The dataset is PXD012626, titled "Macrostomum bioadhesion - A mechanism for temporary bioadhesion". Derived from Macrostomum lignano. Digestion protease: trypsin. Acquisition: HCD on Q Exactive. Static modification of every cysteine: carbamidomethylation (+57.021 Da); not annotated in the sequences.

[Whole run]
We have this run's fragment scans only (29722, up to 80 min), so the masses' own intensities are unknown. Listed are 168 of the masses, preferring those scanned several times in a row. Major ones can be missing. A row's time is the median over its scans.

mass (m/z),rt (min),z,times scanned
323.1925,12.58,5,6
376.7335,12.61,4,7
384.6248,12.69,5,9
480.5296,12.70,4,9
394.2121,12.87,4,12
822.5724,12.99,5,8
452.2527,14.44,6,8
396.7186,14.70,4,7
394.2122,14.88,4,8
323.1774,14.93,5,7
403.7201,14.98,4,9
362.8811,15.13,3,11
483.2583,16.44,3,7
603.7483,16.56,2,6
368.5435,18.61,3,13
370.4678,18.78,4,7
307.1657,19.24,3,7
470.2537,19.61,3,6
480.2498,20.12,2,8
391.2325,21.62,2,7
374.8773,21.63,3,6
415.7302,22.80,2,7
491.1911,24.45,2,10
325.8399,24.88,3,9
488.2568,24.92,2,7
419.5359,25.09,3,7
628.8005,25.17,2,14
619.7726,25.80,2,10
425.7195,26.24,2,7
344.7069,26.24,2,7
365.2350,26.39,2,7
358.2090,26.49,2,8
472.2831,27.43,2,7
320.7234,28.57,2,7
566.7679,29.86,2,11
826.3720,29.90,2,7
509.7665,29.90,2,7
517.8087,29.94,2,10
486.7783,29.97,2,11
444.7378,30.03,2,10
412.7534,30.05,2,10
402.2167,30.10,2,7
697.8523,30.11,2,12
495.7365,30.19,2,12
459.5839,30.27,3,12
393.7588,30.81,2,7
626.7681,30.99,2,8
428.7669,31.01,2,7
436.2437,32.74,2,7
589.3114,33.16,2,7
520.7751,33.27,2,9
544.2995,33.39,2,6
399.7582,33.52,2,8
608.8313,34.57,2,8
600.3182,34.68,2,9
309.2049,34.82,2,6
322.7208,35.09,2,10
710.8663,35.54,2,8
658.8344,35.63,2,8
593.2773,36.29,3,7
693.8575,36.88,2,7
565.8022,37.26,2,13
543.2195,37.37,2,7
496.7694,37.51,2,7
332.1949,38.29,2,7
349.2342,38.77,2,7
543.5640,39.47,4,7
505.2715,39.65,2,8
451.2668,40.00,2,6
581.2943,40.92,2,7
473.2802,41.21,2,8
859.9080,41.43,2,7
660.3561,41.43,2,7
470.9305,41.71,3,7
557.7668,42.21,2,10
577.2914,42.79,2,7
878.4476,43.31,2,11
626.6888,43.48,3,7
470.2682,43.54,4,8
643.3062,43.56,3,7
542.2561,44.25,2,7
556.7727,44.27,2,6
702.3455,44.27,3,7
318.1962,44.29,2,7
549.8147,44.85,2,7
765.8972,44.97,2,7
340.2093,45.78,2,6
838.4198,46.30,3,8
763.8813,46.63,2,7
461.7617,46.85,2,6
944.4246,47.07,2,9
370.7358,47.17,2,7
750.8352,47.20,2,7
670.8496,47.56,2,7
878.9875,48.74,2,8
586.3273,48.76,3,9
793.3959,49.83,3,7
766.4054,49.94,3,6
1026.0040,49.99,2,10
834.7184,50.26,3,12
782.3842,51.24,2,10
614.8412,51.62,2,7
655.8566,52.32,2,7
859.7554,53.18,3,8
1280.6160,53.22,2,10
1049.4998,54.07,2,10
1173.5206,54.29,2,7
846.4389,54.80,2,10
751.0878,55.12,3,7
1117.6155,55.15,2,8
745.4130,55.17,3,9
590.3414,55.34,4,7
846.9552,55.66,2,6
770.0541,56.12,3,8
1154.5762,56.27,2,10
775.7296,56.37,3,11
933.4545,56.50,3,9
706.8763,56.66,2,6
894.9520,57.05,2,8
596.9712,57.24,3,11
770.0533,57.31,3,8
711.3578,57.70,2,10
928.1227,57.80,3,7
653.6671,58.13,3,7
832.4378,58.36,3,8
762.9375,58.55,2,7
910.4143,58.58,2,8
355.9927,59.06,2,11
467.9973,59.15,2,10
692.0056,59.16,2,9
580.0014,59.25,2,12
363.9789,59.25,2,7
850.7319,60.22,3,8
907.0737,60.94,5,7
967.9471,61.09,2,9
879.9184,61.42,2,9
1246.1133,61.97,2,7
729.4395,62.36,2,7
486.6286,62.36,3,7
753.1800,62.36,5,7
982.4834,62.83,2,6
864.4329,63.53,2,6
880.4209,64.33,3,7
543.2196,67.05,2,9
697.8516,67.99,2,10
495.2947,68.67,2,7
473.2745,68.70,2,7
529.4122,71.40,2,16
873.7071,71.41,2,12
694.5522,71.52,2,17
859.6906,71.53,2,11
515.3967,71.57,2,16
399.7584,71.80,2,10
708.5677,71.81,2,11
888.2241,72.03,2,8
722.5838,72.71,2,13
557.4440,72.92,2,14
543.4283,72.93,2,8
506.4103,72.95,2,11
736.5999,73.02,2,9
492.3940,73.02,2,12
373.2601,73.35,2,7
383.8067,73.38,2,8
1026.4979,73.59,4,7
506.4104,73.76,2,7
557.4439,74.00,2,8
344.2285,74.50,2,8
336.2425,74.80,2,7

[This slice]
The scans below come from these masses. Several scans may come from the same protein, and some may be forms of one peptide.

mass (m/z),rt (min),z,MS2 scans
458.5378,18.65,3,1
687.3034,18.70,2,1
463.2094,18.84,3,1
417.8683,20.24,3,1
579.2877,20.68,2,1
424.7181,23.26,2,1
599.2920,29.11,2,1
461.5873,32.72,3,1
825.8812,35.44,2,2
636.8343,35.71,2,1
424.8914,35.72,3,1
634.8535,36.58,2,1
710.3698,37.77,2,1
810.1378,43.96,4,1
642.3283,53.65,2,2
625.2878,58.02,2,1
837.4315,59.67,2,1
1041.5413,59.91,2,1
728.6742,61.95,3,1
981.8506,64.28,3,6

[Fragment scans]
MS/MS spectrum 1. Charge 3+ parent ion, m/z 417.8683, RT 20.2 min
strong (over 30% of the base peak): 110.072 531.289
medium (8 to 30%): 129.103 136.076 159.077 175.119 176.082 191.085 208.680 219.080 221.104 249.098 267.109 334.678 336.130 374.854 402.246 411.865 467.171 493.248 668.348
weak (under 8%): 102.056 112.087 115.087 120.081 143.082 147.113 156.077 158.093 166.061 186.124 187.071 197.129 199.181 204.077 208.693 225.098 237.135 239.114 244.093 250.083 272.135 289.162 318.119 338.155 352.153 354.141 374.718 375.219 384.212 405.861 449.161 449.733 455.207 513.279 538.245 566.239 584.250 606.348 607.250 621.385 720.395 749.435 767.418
Suggested sequence: EHSMVHELNR
P(correct): 99%
From: Translocon Sec61/SecY plug domain-containing protein (BOX15_Mlig026617g2, A0A267E607)
Fragment annotation:
- y1+, 175.12
- y2+, 289.16
- y3+, 402.25
- y4+, 531.29
- y5+, 668.35
- y5++, 334.68
- y6+, 767.42
- y6++, 384.21
- y7++, 449.73
- y8++, 493.25
- y9+++, 374.85
- b2+, 267.11
- b3+, 354.14
- b5+, 584.25
- y1-NH3+, 158.09
- y2-NH3+, 272.14
- y4-H2O+, 513.28
- b2-H2O+, 249.10
- b3-H2O+, 336.13
- b4-H2O+, 467.17
- b5-H2O+, 566.24
- b6-H2O++, 352.15
- a1+, 102.06
- a2+, 239.11
- precursor-H2O+++, 411.87
- internal SM-CO, 191.09
- internal SM, 219.08
- internal HS, 225.10
- internal VH, 237.14
- internal HSMV, 455.21
- H immonium, 110.07
- R-NH3 immonium, 112.09

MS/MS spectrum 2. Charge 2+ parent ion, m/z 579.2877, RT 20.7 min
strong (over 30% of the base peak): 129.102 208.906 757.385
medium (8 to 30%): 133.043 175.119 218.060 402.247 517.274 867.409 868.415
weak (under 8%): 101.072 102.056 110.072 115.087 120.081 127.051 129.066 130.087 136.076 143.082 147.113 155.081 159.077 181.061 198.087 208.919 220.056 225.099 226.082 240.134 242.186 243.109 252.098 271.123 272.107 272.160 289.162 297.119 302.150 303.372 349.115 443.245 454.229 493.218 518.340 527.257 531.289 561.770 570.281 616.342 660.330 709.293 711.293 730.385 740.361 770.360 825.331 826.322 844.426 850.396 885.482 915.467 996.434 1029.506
Suggested sequence: QNANNVDLNR
P(correct): 99%
From: Peptidase_M14 domain-containing protein (A0A1I8H0C5)
Fragment annotation:
- y1+, 175.12
- y2+, 289.16
- y3+, 402.25
- y4+, 517.27
- y5+, 616.34
- y6+, 730.39
- y7+, 844.43
- y8+, 915.47
- y9+, 1029.51
- b2+, 243.11
- b2-H2O+, 225.10
- b2-NH3+, 226.08
- b3-NH3+, 297.12
- a1+, 101.07
- precursor-H2O++, 570.28

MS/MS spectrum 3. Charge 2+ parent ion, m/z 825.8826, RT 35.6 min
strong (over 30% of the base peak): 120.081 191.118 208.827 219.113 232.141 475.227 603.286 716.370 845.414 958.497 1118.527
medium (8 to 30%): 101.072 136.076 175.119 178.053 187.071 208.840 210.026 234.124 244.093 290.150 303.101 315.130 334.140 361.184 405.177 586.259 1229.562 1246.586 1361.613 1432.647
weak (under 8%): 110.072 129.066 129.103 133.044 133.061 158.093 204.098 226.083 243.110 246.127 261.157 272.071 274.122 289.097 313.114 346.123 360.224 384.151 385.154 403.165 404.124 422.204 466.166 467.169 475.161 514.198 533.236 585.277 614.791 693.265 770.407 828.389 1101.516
Suggested sequence: AFADQCIELQNEGR
P(correct): 99%
From: Long-chain-acyl-CoA dehydrogenase (BOX15_Mlig010023g1, A0A267EDP9)
Fragment annotation:
- y1+, 175.12
- y2+, 232.14
- y3+, 361.18
- y4+, 475.23
- y5+, 603.29
- y6+, 716.37
- y7+, 845.41
- y8+, 958.50
- y9+, 1118.53
- y10+, 1246.59
- y11+, 1361.61
- y12+, 1432.65
- b2+, 219.11
- b3+, 290.15
- b4+, 405.18
- b5+, 533.24
- b6+, 693.27
- y1-NH3+, 158.09
- y5-H2O+, 585.28
- y5-NH3+, 586.26
- y7-NH3+, 828.39
- y10-NH3+, 1229.56
- y10-H2O++, 614.79
- a2+, 191.12
- internal AD, 187.07
- internal QN, 243.11
- internal DQ, 244.09
- internal CI-CO, 246.13
- internal CI, 274.12
- internal QC, 289.10
- internal ADQ, 315.13
- internal FAD, 334.14
- internal CIE-H2O, 385.15
- internal CIE, 403.17
- internal DQC, 404.12
- internal ADQC, 475.16
- Q immonium, 101.07
- F immonium, 120.08
- C(cam) immonium, 133.04

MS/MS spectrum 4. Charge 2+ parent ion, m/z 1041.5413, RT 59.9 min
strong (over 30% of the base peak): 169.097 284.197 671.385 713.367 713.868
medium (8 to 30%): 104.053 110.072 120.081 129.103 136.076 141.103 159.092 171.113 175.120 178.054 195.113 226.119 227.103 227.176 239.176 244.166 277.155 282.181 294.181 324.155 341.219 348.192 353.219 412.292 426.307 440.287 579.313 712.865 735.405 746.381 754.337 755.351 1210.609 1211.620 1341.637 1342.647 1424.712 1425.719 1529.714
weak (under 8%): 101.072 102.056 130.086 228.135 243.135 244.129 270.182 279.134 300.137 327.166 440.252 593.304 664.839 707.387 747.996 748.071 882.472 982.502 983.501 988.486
Suggested sequence: LGLLGVSTSEENFGVGLDFK
P(correct): 90%
From: Long-chain-acyl-CoA dehydrogenase (BOX15_Mlig010023g1, A0A267EDP9)
Fragment annotation:
- y2+, 294.18
- y5+, 579.31
- y7+, 735.41
- y8+, 882.47
- y12+, 1341.64
- y14+, 1529.71
- b2+, 171.11
- b3+, 284.20
- y1-H2O+, 129.10
- y1-NH3+, 130.09
- y2-NH3+, 277.16
- internal GVS-H2O, 226.12
- internal GVS, 244.13
- internal LGV, 270.18
- internal GLLG, 341.22
- E immonium, 102.06
- F immonium, 120.08
- y12+ 13C, 1342.65

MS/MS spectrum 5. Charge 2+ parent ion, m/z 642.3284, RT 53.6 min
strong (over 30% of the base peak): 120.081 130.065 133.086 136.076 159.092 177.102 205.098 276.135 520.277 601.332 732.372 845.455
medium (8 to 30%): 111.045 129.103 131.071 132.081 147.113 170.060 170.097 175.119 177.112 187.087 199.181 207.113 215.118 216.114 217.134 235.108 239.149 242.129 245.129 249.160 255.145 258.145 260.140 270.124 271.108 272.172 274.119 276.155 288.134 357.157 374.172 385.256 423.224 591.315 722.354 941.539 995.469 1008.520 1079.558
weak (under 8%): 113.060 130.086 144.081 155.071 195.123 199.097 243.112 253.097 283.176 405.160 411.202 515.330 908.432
Suggested sequence: GFAYLMSELPR
P(correct): 99%
From: Long-chain-acyl-CoA dehydrogenase (BOX15_Mlig010023g1, A0A267EDP9)
Fragment annotation:
- y1+, 175.12
- y2+, 272.17
- y3+, 385.26
- y5+, 601.33
- y6+, 732.37
- y7+, 845.46
- y8+, 1008.52
- y9+, 1079.56
- b2+, 205.10
- b3+, 276.14
- y2-NH3+, 255.15
- b2-H2O+, 187.09
- a2+, 177.10
- F immonium, 120.08
- Y immonium, 136.08

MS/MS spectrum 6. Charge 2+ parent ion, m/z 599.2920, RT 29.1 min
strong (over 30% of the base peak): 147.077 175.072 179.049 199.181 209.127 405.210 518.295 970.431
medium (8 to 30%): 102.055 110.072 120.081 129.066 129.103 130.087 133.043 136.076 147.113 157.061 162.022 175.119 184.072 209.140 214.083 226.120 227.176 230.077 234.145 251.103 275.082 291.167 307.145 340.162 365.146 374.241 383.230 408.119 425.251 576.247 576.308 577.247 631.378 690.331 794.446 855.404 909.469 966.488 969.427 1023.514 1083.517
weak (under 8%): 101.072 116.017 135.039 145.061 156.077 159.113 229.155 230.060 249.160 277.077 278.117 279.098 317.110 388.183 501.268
Suggested sequence: SSGGDYILNGSK
P(correct): 99%
From: Long-chain-acyl-CoA dehydrogenase (BOX15_Mlig010023g1, A0A267EDP9)
Fragment annotation:
- y1+, 147.11
- y2+, 234.15
- y3+, 291.17
- y4+, 405.21
- y5+, 518.30
- y6+, 631.38
- y7+, 794.45
- y8+, 909.47
- y9+, 966.49
- y10+, 1023.51
- b2+, 175.07
- y1-H2O+, 129.10
- y1-NH3+, 130.09
- y4-NH3+, 388.18
- y5-NH3+, 501.27
- b2-H2O+, 157.06
- b3-H2O+, 214.08
- a2+, 147.08
- internal GGD, 230.08
- internal SGGD, 317.11
- Y immonium, 136.08

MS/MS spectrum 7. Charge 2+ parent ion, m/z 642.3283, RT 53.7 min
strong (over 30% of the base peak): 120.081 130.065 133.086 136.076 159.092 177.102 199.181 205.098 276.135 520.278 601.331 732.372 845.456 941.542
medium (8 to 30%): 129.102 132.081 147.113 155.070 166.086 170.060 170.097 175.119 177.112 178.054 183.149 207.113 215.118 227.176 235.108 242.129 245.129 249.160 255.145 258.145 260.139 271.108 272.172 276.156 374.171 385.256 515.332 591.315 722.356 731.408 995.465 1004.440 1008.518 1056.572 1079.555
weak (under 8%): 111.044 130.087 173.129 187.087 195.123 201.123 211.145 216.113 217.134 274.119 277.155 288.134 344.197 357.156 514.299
Same precursor as scan 5 and at about the same time. Recurring here: scan 5's y1+, y2+, y3+, y5+, y6+, y7+, y8+ and y9+.
Suggested sequence: GFAYLMSELPR
P(correct): 99%
From: Long-chain-acyl-CoA dehydrogenase (BOX15_Mlig010023g1, A0A267EDP9)
Fragment annotation:
- y1+, 175.12
- y2+, 272.17
- y3+, 385.26
- y4+, 514.30
- y5+, 601.33
- y6+, 732.37
- y7+, 845.46
- y8+, 1008.52
- y9+, 1079.56
- b2+, 205.10
- b3+, 276.14
- y2-NH3+, 255.15
- b2-H2O+, 187.09
- a2+, 177.10
- internal LP-CO, 183.15
- internal AY-CO, 207.11
- internal LP, 211.15
- internal AY, 235.11
- internal YL-CO, 249.16
- internal YL, 277.16
- F immonium, 120.08
- Y immonium, 136.08

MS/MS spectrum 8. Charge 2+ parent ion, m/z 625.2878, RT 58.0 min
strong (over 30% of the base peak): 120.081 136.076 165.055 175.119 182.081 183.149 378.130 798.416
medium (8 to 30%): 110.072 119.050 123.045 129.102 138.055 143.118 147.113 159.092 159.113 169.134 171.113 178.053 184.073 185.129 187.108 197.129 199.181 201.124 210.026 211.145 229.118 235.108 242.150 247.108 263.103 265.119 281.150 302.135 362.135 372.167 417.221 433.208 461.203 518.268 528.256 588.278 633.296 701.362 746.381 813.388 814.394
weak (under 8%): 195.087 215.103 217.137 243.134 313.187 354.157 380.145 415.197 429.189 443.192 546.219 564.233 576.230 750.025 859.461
Suggested sequence: no peptide assigned

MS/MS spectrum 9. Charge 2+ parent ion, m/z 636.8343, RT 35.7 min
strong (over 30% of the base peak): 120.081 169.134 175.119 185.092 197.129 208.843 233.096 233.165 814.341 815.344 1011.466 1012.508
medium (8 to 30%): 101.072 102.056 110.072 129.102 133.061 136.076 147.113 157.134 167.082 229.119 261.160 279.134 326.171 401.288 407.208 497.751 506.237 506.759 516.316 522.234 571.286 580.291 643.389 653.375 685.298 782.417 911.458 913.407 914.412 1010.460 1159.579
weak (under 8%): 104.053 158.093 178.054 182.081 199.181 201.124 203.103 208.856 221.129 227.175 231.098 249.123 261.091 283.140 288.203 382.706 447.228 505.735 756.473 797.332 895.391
Suggested sequence: IFTEEHDLLR
P(correct): 99%
From: Long-chain-acyl-CoA dehydrogenase (BOX15_Mlig010023g1, A0A267EDP9)
Fragment annotation:
- y1+, 175.12
- y2+, 288.20
- y3+, 401.29
- y4+, 516.32
- y5+, 653.38
- y6+, 782.42
- y7+, 911.46
- y8+, 1012.51
- y8++, 506.76
- y9+, 1159.58
- y9++, 580.29
- b2+, 261.16
- y1-NH3+, 158.09
- y6-H2O++, 382.71
- y7-H2O++, 447.23
- y8-H2O++, 497.75
- y9-H2O++, 571.29
- a2+, 233.17
- E immonium, 102.06
- H immonium, 110.07
- F immonium, 120.08

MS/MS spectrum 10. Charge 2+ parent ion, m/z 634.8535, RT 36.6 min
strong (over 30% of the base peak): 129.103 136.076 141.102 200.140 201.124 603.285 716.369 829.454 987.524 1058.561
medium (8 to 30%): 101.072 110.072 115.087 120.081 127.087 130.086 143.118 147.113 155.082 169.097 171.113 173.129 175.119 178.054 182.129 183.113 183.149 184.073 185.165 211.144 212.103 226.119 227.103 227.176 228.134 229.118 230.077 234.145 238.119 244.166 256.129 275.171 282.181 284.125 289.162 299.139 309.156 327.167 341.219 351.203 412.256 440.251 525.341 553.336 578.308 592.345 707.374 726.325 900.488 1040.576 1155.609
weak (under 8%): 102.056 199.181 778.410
Suggested sequence: LPASALLGQENR
P(correct): 99%
From: Long-chain-acyl-CoA dehydrogenase (BOX15_Mlig010023g1, A0A267EDP9)
Fragment annotation:
- y1+, 175.12
- y2+, 289.16
- y5+, 603.29
- y6+, 716.37
- y7+, 829.45
- y8+, 900.49
- y9+, 987.52
- y10+, 1058.56
- y11+, 1155.61
- y11++, 578.31
- b2+, 211.14
- b3+, 282.18
- b5+, 440.25
- b6+, 553.34
- b4-H2O+, 351.20
- a2+, 183.15
- a5+, 412.26
- a6+, 525.34
- internal PAS-H2O, 238.12
- internal PAS, 256.13
- internal PASA, 327.17
- Q immonium, 101.07
- E immonium, 102.06
Looks chimeric with: VAKPNSTPEKPQYYGPADFGIGAK (4+, m/z 634.58): y1+ 147.11, b2+ 171.11, y3+ 275.17, y6+ 592.35, y7+ 707.37, y8+ 778.41

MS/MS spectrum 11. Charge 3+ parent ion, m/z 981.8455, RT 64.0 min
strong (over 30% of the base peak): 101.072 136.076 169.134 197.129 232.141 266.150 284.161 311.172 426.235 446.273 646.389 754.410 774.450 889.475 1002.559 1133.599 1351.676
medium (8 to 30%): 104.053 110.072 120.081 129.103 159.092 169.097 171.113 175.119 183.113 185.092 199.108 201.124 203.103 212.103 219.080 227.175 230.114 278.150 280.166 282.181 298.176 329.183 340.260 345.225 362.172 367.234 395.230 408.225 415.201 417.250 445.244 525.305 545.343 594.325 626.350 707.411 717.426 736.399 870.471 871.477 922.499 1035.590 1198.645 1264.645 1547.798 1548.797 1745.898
Suggested sequence: unknown

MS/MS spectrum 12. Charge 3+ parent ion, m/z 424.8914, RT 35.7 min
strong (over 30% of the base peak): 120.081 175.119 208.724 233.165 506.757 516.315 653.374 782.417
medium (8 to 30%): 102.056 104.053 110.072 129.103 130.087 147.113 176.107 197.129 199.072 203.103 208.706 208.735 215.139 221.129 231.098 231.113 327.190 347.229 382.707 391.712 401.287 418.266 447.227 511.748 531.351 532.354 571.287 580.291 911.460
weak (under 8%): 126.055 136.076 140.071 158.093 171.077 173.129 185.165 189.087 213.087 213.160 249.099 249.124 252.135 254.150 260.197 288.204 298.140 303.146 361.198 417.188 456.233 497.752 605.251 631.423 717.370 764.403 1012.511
The same neutral mass as scan 9, at another charge and at about the same time. Shared peaks include scan 9's y3+, y4+, y5+, y6+, y7+, y8+, y8++ and y9++.
Suggested sequence: IFTEEHDLLR
P(correct): 99%
From: Long-chain-acyl-CoA dehydrogenase (BOX15_Mlig010023g1, A0A267EDP9)
Fragment annotation:
- y1+, 175.12
- y2+, 288.20
- y3+, 401.29
- y4+, 516.32
- y5+, 653.37
- y5++, 327.19
- y6+, 782.42
- y6++, 391.71
- y7+, 911.46
- y7++, 456.23
- y8+, 1012.51
- y8++, 506.76
- y9++, 580.29
- y1-NH3+, 158.09
- y6-H2O+, 764.40
- y6-H2O++, 382.71
- y7-H2O++, 447.23
- y8-H2O++, 497.75
- y9-H2O++, 571.29
- a2+, 233.17
- internal TE-CO, 203.10
- internal TE-H2O, 213.09
- internal FT-CO, 221.13
- internal TE, 231.10
- internal FT-H2O, 231.11
- internal FT, 249.12
- E immonium, 102.06
- H immonium, 110.07
- F immonium, 120.08

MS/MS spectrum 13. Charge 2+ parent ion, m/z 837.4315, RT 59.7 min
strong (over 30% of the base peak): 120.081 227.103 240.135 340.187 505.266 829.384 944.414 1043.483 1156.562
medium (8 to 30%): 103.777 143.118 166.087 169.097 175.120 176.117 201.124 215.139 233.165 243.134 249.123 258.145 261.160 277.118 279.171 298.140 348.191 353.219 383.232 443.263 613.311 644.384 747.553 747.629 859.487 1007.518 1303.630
Suggested sequence: GISLFLVDSEYAGFR
P(correct): 99%
From: Long-chain-acyl-CoA dehydrogenase (BOX15_Mlig010023g1, A0A267EDP9)
Fragment annotation:
- y1+, 175.12
- y5+, 613.31
- y7+, 829.38
- y8+, 944.41
- y9+, 1043.48
- y10+, 1156.56
- y11+, 1303.63
- b3+, 258.15
- b3-H2O+, 240.14
- b4-H2O+, 353.22
- a2+, 143.12
- internal IS, 201.12
- internal LF-CO, 233.17
- internal LF, 261.16
- internal SLF, 348.19
- F immonium, 120.08

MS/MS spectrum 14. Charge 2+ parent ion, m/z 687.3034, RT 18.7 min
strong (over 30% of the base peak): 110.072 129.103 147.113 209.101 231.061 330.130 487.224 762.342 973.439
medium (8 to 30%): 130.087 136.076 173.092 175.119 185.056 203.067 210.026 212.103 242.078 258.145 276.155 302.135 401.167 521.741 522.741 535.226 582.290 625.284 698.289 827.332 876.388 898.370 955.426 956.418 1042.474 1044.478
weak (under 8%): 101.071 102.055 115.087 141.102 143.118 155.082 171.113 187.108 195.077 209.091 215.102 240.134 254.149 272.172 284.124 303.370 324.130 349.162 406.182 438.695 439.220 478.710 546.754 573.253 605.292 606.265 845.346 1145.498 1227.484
Suggested sequence: DDVAPNHGEYEK
P(correct): 99%
From: Long-chain-acyl-CoA dehydrogenase (BOX15_Mlig010023g1, A0A267EDP9)
Fragment annotation:
- y1+, 147.11
- y2+, 276.16
- y3+, 439.22
- y5+, 625.28
- y6+, 762.34
- y7+, 876.39
- y7++, 438.70
- y8+, 973.44
- y8++, 487.22
- y9+, 1044.48
- y9++, 522.74
- b2+, 231.06
- b3+, 330.13
- b4+, 401.17
- b11+, 1227.48
- y1-H2O+, 129.10
- y1-NH3+, 130.09
- y2-H2O+, 258.15
- y8-H2O+, 955.43
- y8-NH3+, 956.42
- y8-NH3++, 478.71
- a2+, 203.07
- a3+, 302.14
- internal VA-CO, 143.12
- internal VA, 171.11
- internal DV-CO, 187.11
- internal PN, 212.10
- internal DV, 215.10
- internal HGE, 324.13
- internal PNH, 349.16
- internal PNHG, 406.18
- internal PNHGE, 535.23
- internal PNHGEY, 698.29
- E immonium, 102.06
- H immonium, 110.07
- Y immonium, 136.08

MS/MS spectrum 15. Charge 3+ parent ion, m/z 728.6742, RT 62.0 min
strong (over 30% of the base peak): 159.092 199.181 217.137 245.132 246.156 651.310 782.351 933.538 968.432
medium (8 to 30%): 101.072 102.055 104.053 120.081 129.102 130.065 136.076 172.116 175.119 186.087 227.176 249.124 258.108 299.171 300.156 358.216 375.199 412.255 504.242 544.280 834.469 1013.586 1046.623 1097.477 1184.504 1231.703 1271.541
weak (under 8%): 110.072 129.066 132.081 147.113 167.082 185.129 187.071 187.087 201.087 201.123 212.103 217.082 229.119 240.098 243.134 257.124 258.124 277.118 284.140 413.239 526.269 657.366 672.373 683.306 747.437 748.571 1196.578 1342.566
Suggested sequence: MLIADIGQASSEWMFEEAR
P(correct): 99%
From: Long-chain-acyl-CoA dehydrogenase (BOX15_Mlig010023g1, A0A267EDP9)
Fragment annotation:
- y1+, 175.12
- y2+, 246.16
- y3+, 375.20
- y4+, 504.24
- y5+, 651.31
- y6+, 782.35
- y7+, 968.43
- y8+, 1097.48
- y9+, 1184.50
- y10+, 1271.54
- y11+, 1342.57
- b2+, 245.13
- b3+, 358.22
- b5+, 544.28
- b6+, 657.37
- b5-H2O+, 526.27
- a2+, 217.14
- internal IA, 185.13
- internal GQ, 186.09
- internal AD, 187.07
- internal EA, 201.09
- internal DI-CO, 201.12
- internal SE, 217.08
- internal DI, 229.12
- internal FE-CO, 249.12
- internal GQA, 257.12
- internal FE, 277.12
- internal IGQ, 299.17
- internal IAD, 300.16
- internal LIAD, 413.24
- Q immonium, 101.07
- E immonium, 102.06
- M immonium, 104.05
- F immonium, 120.08
- W immonium, 159.09
Looks chimeric with: LIGQIVSSITASLR (2+, m/z 729.44): b2+ 227.18, b4+ 412.26, y7+ 747.44, y8+ 834.47, y9+ 933.54, y10+ 1046.62, y12+ 1231.70

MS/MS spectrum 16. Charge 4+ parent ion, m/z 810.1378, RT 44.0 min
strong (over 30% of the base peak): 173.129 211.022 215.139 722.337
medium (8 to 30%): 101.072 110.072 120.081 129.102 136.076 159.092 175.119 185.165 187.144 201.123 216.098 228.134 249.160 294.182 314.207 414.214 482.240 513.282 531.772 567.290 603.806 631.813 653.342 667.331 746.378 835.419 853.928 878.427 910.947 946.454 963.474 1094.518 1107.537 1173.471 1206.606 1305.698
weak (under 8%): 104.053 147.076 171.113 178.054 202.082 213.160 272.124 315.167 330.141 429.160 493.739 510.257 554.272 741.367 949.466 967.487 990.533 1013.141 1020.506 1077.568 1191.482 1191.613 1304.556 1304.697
Suggested sequence: not identified

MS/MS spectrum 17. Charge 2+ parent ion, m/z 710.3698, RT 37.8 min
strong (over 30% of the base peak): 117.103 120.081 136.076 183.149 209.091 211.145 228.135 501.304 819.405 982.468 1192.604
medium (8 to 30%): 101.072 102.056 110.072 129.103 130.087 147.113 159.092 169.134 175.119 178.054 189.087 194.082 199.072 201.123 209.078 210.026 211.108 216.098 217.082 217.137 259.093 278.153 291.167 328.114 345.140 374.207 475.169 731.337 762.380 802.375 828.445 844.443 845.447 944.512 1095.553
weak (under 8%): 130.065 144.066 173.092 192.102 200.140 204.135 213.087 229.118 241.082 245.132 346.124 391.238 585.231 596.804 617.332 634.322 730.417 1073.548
Suggested sequence: VQPIYGGANEIMK
P(correct): 99%
From: Long-chain-acyl-CoA dehydrogenase (BOX15_Mlig010023g1, A0A267EDP9)
Fragment annotation:
- y1+, 147.11
- y2+, 278.15
- y3+, 391.24
- y5+, 634.32
- y7+, 762.38
- y8+, 819.41
- y9+, 982.47
- y10+, 1095.55
- y11+, 1192.60
- y11++, 596.80
- b2+, 228.14
- y1-H2O+, 129.10
- y1-NH3+, 130.09
- y3-NH3+, 374.21
- y8-NH3+, 802.38
- b2-NH3+, 211.11
- a2+, 200.14
- Q immonium, 101.07
- E immonium, 102.06
- Y immonium, 136.08

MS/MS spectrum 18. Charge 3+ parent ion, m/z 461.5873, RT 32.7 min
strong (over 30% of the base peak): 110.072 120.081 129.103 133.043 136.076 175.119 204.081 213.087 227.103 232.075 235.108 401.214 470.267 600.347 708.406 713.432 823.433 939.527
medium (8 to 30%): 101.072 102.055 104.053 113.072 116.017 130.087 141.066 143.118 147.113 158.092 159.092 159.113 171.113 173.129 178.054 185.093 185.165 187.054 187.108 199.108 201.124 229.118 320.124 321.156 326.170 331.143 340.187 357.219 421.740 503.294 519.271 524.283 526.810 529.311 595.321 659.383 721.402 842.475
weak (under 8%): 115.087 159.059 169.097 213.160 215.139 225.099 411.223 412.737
Suggested sequence: CAVLPEIAKPER
P(correct): 99%
From: Translocon Sec61/SecY plug domain-containing protein (BOX15_Mlig026617g2, A0A267E607)
Fragment annotation:
- y1+, 175.12
- y3+, 401.21
- y4+, 529.31
- y5+, 600.35
- y6+, 713.43
- y6++, 357.22
- y7+, 842.48
- y7++, 421.74
- y8+, 939.53
- y8++, 470.27
- y9++, 526.81
- b2+, 232.08
- b3+, 331.14
- y1-NH3+, 158.09
- y7-H2O++, 412.74
- a1+, 133.04
- a2+, 204.08
- internal LPE, 340.19
- internal PEIA, 411.22
- E immonium, 102.06

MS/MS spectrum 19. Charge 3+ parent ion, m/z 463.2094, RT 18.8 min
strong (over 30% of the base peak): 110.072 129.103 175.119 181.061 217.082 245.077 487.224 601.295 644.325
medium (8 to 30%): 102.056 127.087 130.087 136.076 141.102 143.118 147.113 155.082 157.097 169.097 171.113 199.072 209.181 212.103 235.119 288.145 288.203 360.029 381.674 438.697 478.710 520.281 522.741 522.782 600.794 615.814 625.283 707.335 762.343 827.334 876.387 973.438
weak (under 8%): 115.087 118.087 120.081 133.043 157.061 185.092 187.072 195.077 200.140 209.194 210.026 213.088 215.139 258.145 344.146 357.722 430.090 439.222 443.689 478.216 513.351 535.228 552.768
Suggested sequence: DEVAPNHGEYEK
P(correct): 99%
From: a variant or close relative of Long-chain-acyl-CoA dehydrogenase (BOX15_Mlig010023g1, A0A267EDP9)
Fragment annotation:
- y1+, 147.11
- y3+, 439.22
- y5+, 625.28
- y6+, 762.34
- y6++, 381.67
- y7+, 876.39
- y7++, 438.70
- y8+, 973.44
- y8++, 487.22
- y9++, 522.74
- b2+, 245.08
- b3+, 344.15
- y1-H2O+, 129.10
- y1-NH3+, 130.09
- y2-H2O+, 258.15
- y8-H2O++, 478.22
- y8-NH3++, 478.71
- a2+, 217.08
- internal AP-CO, 141.10
- internal VA-CO, 143.12
- internal AP, 169.10
- internal VA, 171.11
- internal GE, 187.07
- internal PN, 212.10
- internal PNHGE, 535.23
- E immonium, 102.06
- H immonium, 110.07
- Y immonium, 136.08

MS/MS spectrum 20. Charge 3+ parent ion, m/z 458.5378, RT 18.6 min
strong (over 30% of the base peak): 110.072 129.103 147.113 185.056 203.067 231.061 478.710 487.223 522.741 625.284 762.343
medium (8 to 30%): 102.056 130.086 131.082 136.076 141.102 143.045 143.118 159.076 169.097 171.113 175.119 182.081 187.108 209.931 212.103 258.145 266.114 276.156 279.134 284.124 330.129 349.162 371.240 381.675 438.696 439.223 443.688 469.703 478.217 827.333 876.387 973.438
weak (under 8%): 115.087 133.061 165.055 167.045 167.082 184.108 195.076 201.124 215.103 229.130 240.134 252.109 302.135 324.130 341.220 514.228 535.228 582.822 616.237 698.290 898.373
The same neutral mass as scan 14, in a different charge state and at about the same time. The peaks in common include scan 14's y3+, y5+, y6+, y7+, y7++, y8+, y8++ and y9++.
Suggested sequence: DDVAPNHGEYEK
P(correct): 99%
From: Long-chain-acyl-CoA dehydrogenase (BOX15_Mlig010023g1, A0A267EDP9)
Fragment annotation:
- y1+, 147.11
- y2+, 276.16
- y3+, 439.22
- y5+, 625.28
- y6+, 762.34
- y6++, 381.68
- y7+, 876.39
- y7++, 438.70
- y8+, 973.44
- y8++, 487.22
- y9++, 522.74
- b2+, 231.06
- b3+, 330.13
- y1-H2O+, 129.10
- y1-NH3+, 130.09
- y2-H2O+, 258.15
- y8-H2O++, 478.22
- y8-NH3++, 478.71
- y9-NH3++, 514.23
- a2+, 203.07
- a3+, 302.14
- internal AP-CO, 141.10
- internal VA-CO, 143.12
- internal AP, 169.10
- internal VA, 171.11
- internal PN-CO, 184.11
- internal DV-CO, 187.11
- internal PN, 212.10
- internal DV, 215.10
- internal NH, 252.11
- internal HGE, 324.13
- internal PNH, 349.16
- internal PNHGE, 535.23
- internal PNHGEY, 698.29
- E immonium, 102.06
- H immonium, 110.07
- Y immonium, 136.08

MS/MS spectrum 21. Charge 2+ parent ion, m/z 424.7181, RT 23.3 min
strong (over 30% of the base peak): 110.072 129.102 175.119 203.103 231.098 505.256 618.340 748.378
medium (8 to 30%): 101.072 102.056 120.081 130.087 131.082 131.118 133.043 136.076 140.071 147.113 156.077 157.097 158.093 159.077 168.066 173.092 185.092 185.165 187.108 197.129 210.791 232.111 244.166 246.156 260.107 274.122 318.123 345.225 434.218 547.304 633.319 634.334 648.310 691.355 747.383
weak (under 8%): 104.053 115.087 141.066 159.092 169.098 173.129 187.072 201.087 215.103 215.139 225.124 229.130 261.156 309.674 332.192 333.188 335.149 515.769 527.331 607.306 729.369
Suggested sequence: TEICVAR
P(correct): 99%
From: Long-chain-acyl-CoA dehydrogenase (BOX15_Mlig010023g1, A0A267EDP9)
Fragment annotation:
- y1+, 175.12
- y2+, 246.16
- y3+, 345.23
- y4+, 505.26
- y5+, 618.34
- y5++, 309.67
- y6+, 747.38
- b2+, 231.10
- y1-NH3+, 158.09
- y2-NH3+, 229.13
- y6-H2O+, 729.37
- a2+, 203.10
- internal CV-CO, 232.11
- internal CV, 260.11
- internal IC, 274.12
- E immonium, 102.06
- C(cam) immonium, 133.04

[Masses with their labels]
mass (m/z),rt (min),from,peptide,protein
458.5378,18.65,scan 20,DDVAPNHGEYEK,Long-chain-acyl-CoA dehydrogenase (A0A267EDP9)
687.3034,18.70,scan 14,DDVAPNHGEYEK,Long-chain-acyl-CoA dehydrogenase (A0A267EDP9)
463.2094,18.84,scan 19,DEVAPNHGEYEK,a variant or close relative of Long-chain-acyl-CoA dehydrogenase (A0A267EDP9)
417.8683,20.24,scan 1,EHSMVHELNR,Translocon Sec61/SecY plug domain-containing protein (A0A267E607)
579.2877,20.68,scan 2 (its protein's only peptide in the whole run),QNANNVDLNR,Peptidase_M14 domain-containing protein (A0A1I8H0C5) (rests on one peptide)
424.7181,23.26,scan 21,TEICVAR,Long-chain-acyl-CoA dehydrogenase (A0A267EDP9)
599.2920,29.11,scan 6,SSGGDYILNGSK,Long-chain-acyl-CoA dehydrogenase (A0A267EDP9)
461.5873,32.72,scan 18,CAVLPEIAKPER,Translocon Sec61/SecY plug domain-containing protein (A0A267E607)
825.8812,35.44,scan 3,AFADQCIELQNEGR,Long-chain-acyl-CoA dehydrogenase (A0A267EDP9)
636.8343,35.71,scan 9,IFTEEHDLLR,Long-chain-acyl-CoA dehydrogenase (A0A267EDP9)
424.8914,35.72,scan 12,IFTEEHDLLR,Long-chain-acyl-CoA dehydrogenase (A0A267EDP9)
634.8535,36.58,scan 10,LPASALLGQENR,Long-chain-acyl-CoA dehydrogenase (A0A267EDP9)
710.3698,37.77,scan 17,VQPIYGGANEIMK,Long-chain-acyl-CoA dehydrogenase (A0A267EDP9)
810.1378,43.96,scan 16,unassigned,-
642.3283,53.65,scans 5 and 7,GFAYLMSELPR,Long-chain-acyl-CoA dehydrogenase (A0A267EDP9)
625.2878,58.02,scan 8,unassigned,-
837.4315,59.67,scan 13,GISLFLVDSEYAGFR,Long-chain-acyl-CoA dehydrogenase (A0A267EDP9)
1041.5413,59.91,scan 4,LGLLGVSTSEENFGVGLDFK,Long-chain-acyl-CoA dehydrogenase (A0A267EDP9)
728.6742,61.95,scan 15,MLIADIGQASSEWMFEEAR,Long-chain-acyl-CoA dehydrogenase (A0A267EDP9)
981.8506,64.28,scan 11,unassigned,-

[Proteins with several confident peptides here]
- Scans 1 and 18: 2 peptides of Translocon Sec61/SecY plug domain-containing protein (BOX15_Mlig026617g2, A0A267E607). These scans cover residues 13-24 and 406-415 of its 476 residues.
- Scans 3, 4, 5, 6, 7, 9, 10, 12, 13, 14, 15, 17, 19, 20 and 21: 12 peptides of Long-chain-acyl-CoA dehydrogenase (BOX15_Mlig010023g1, A0A267EDP9) or of its close relatives.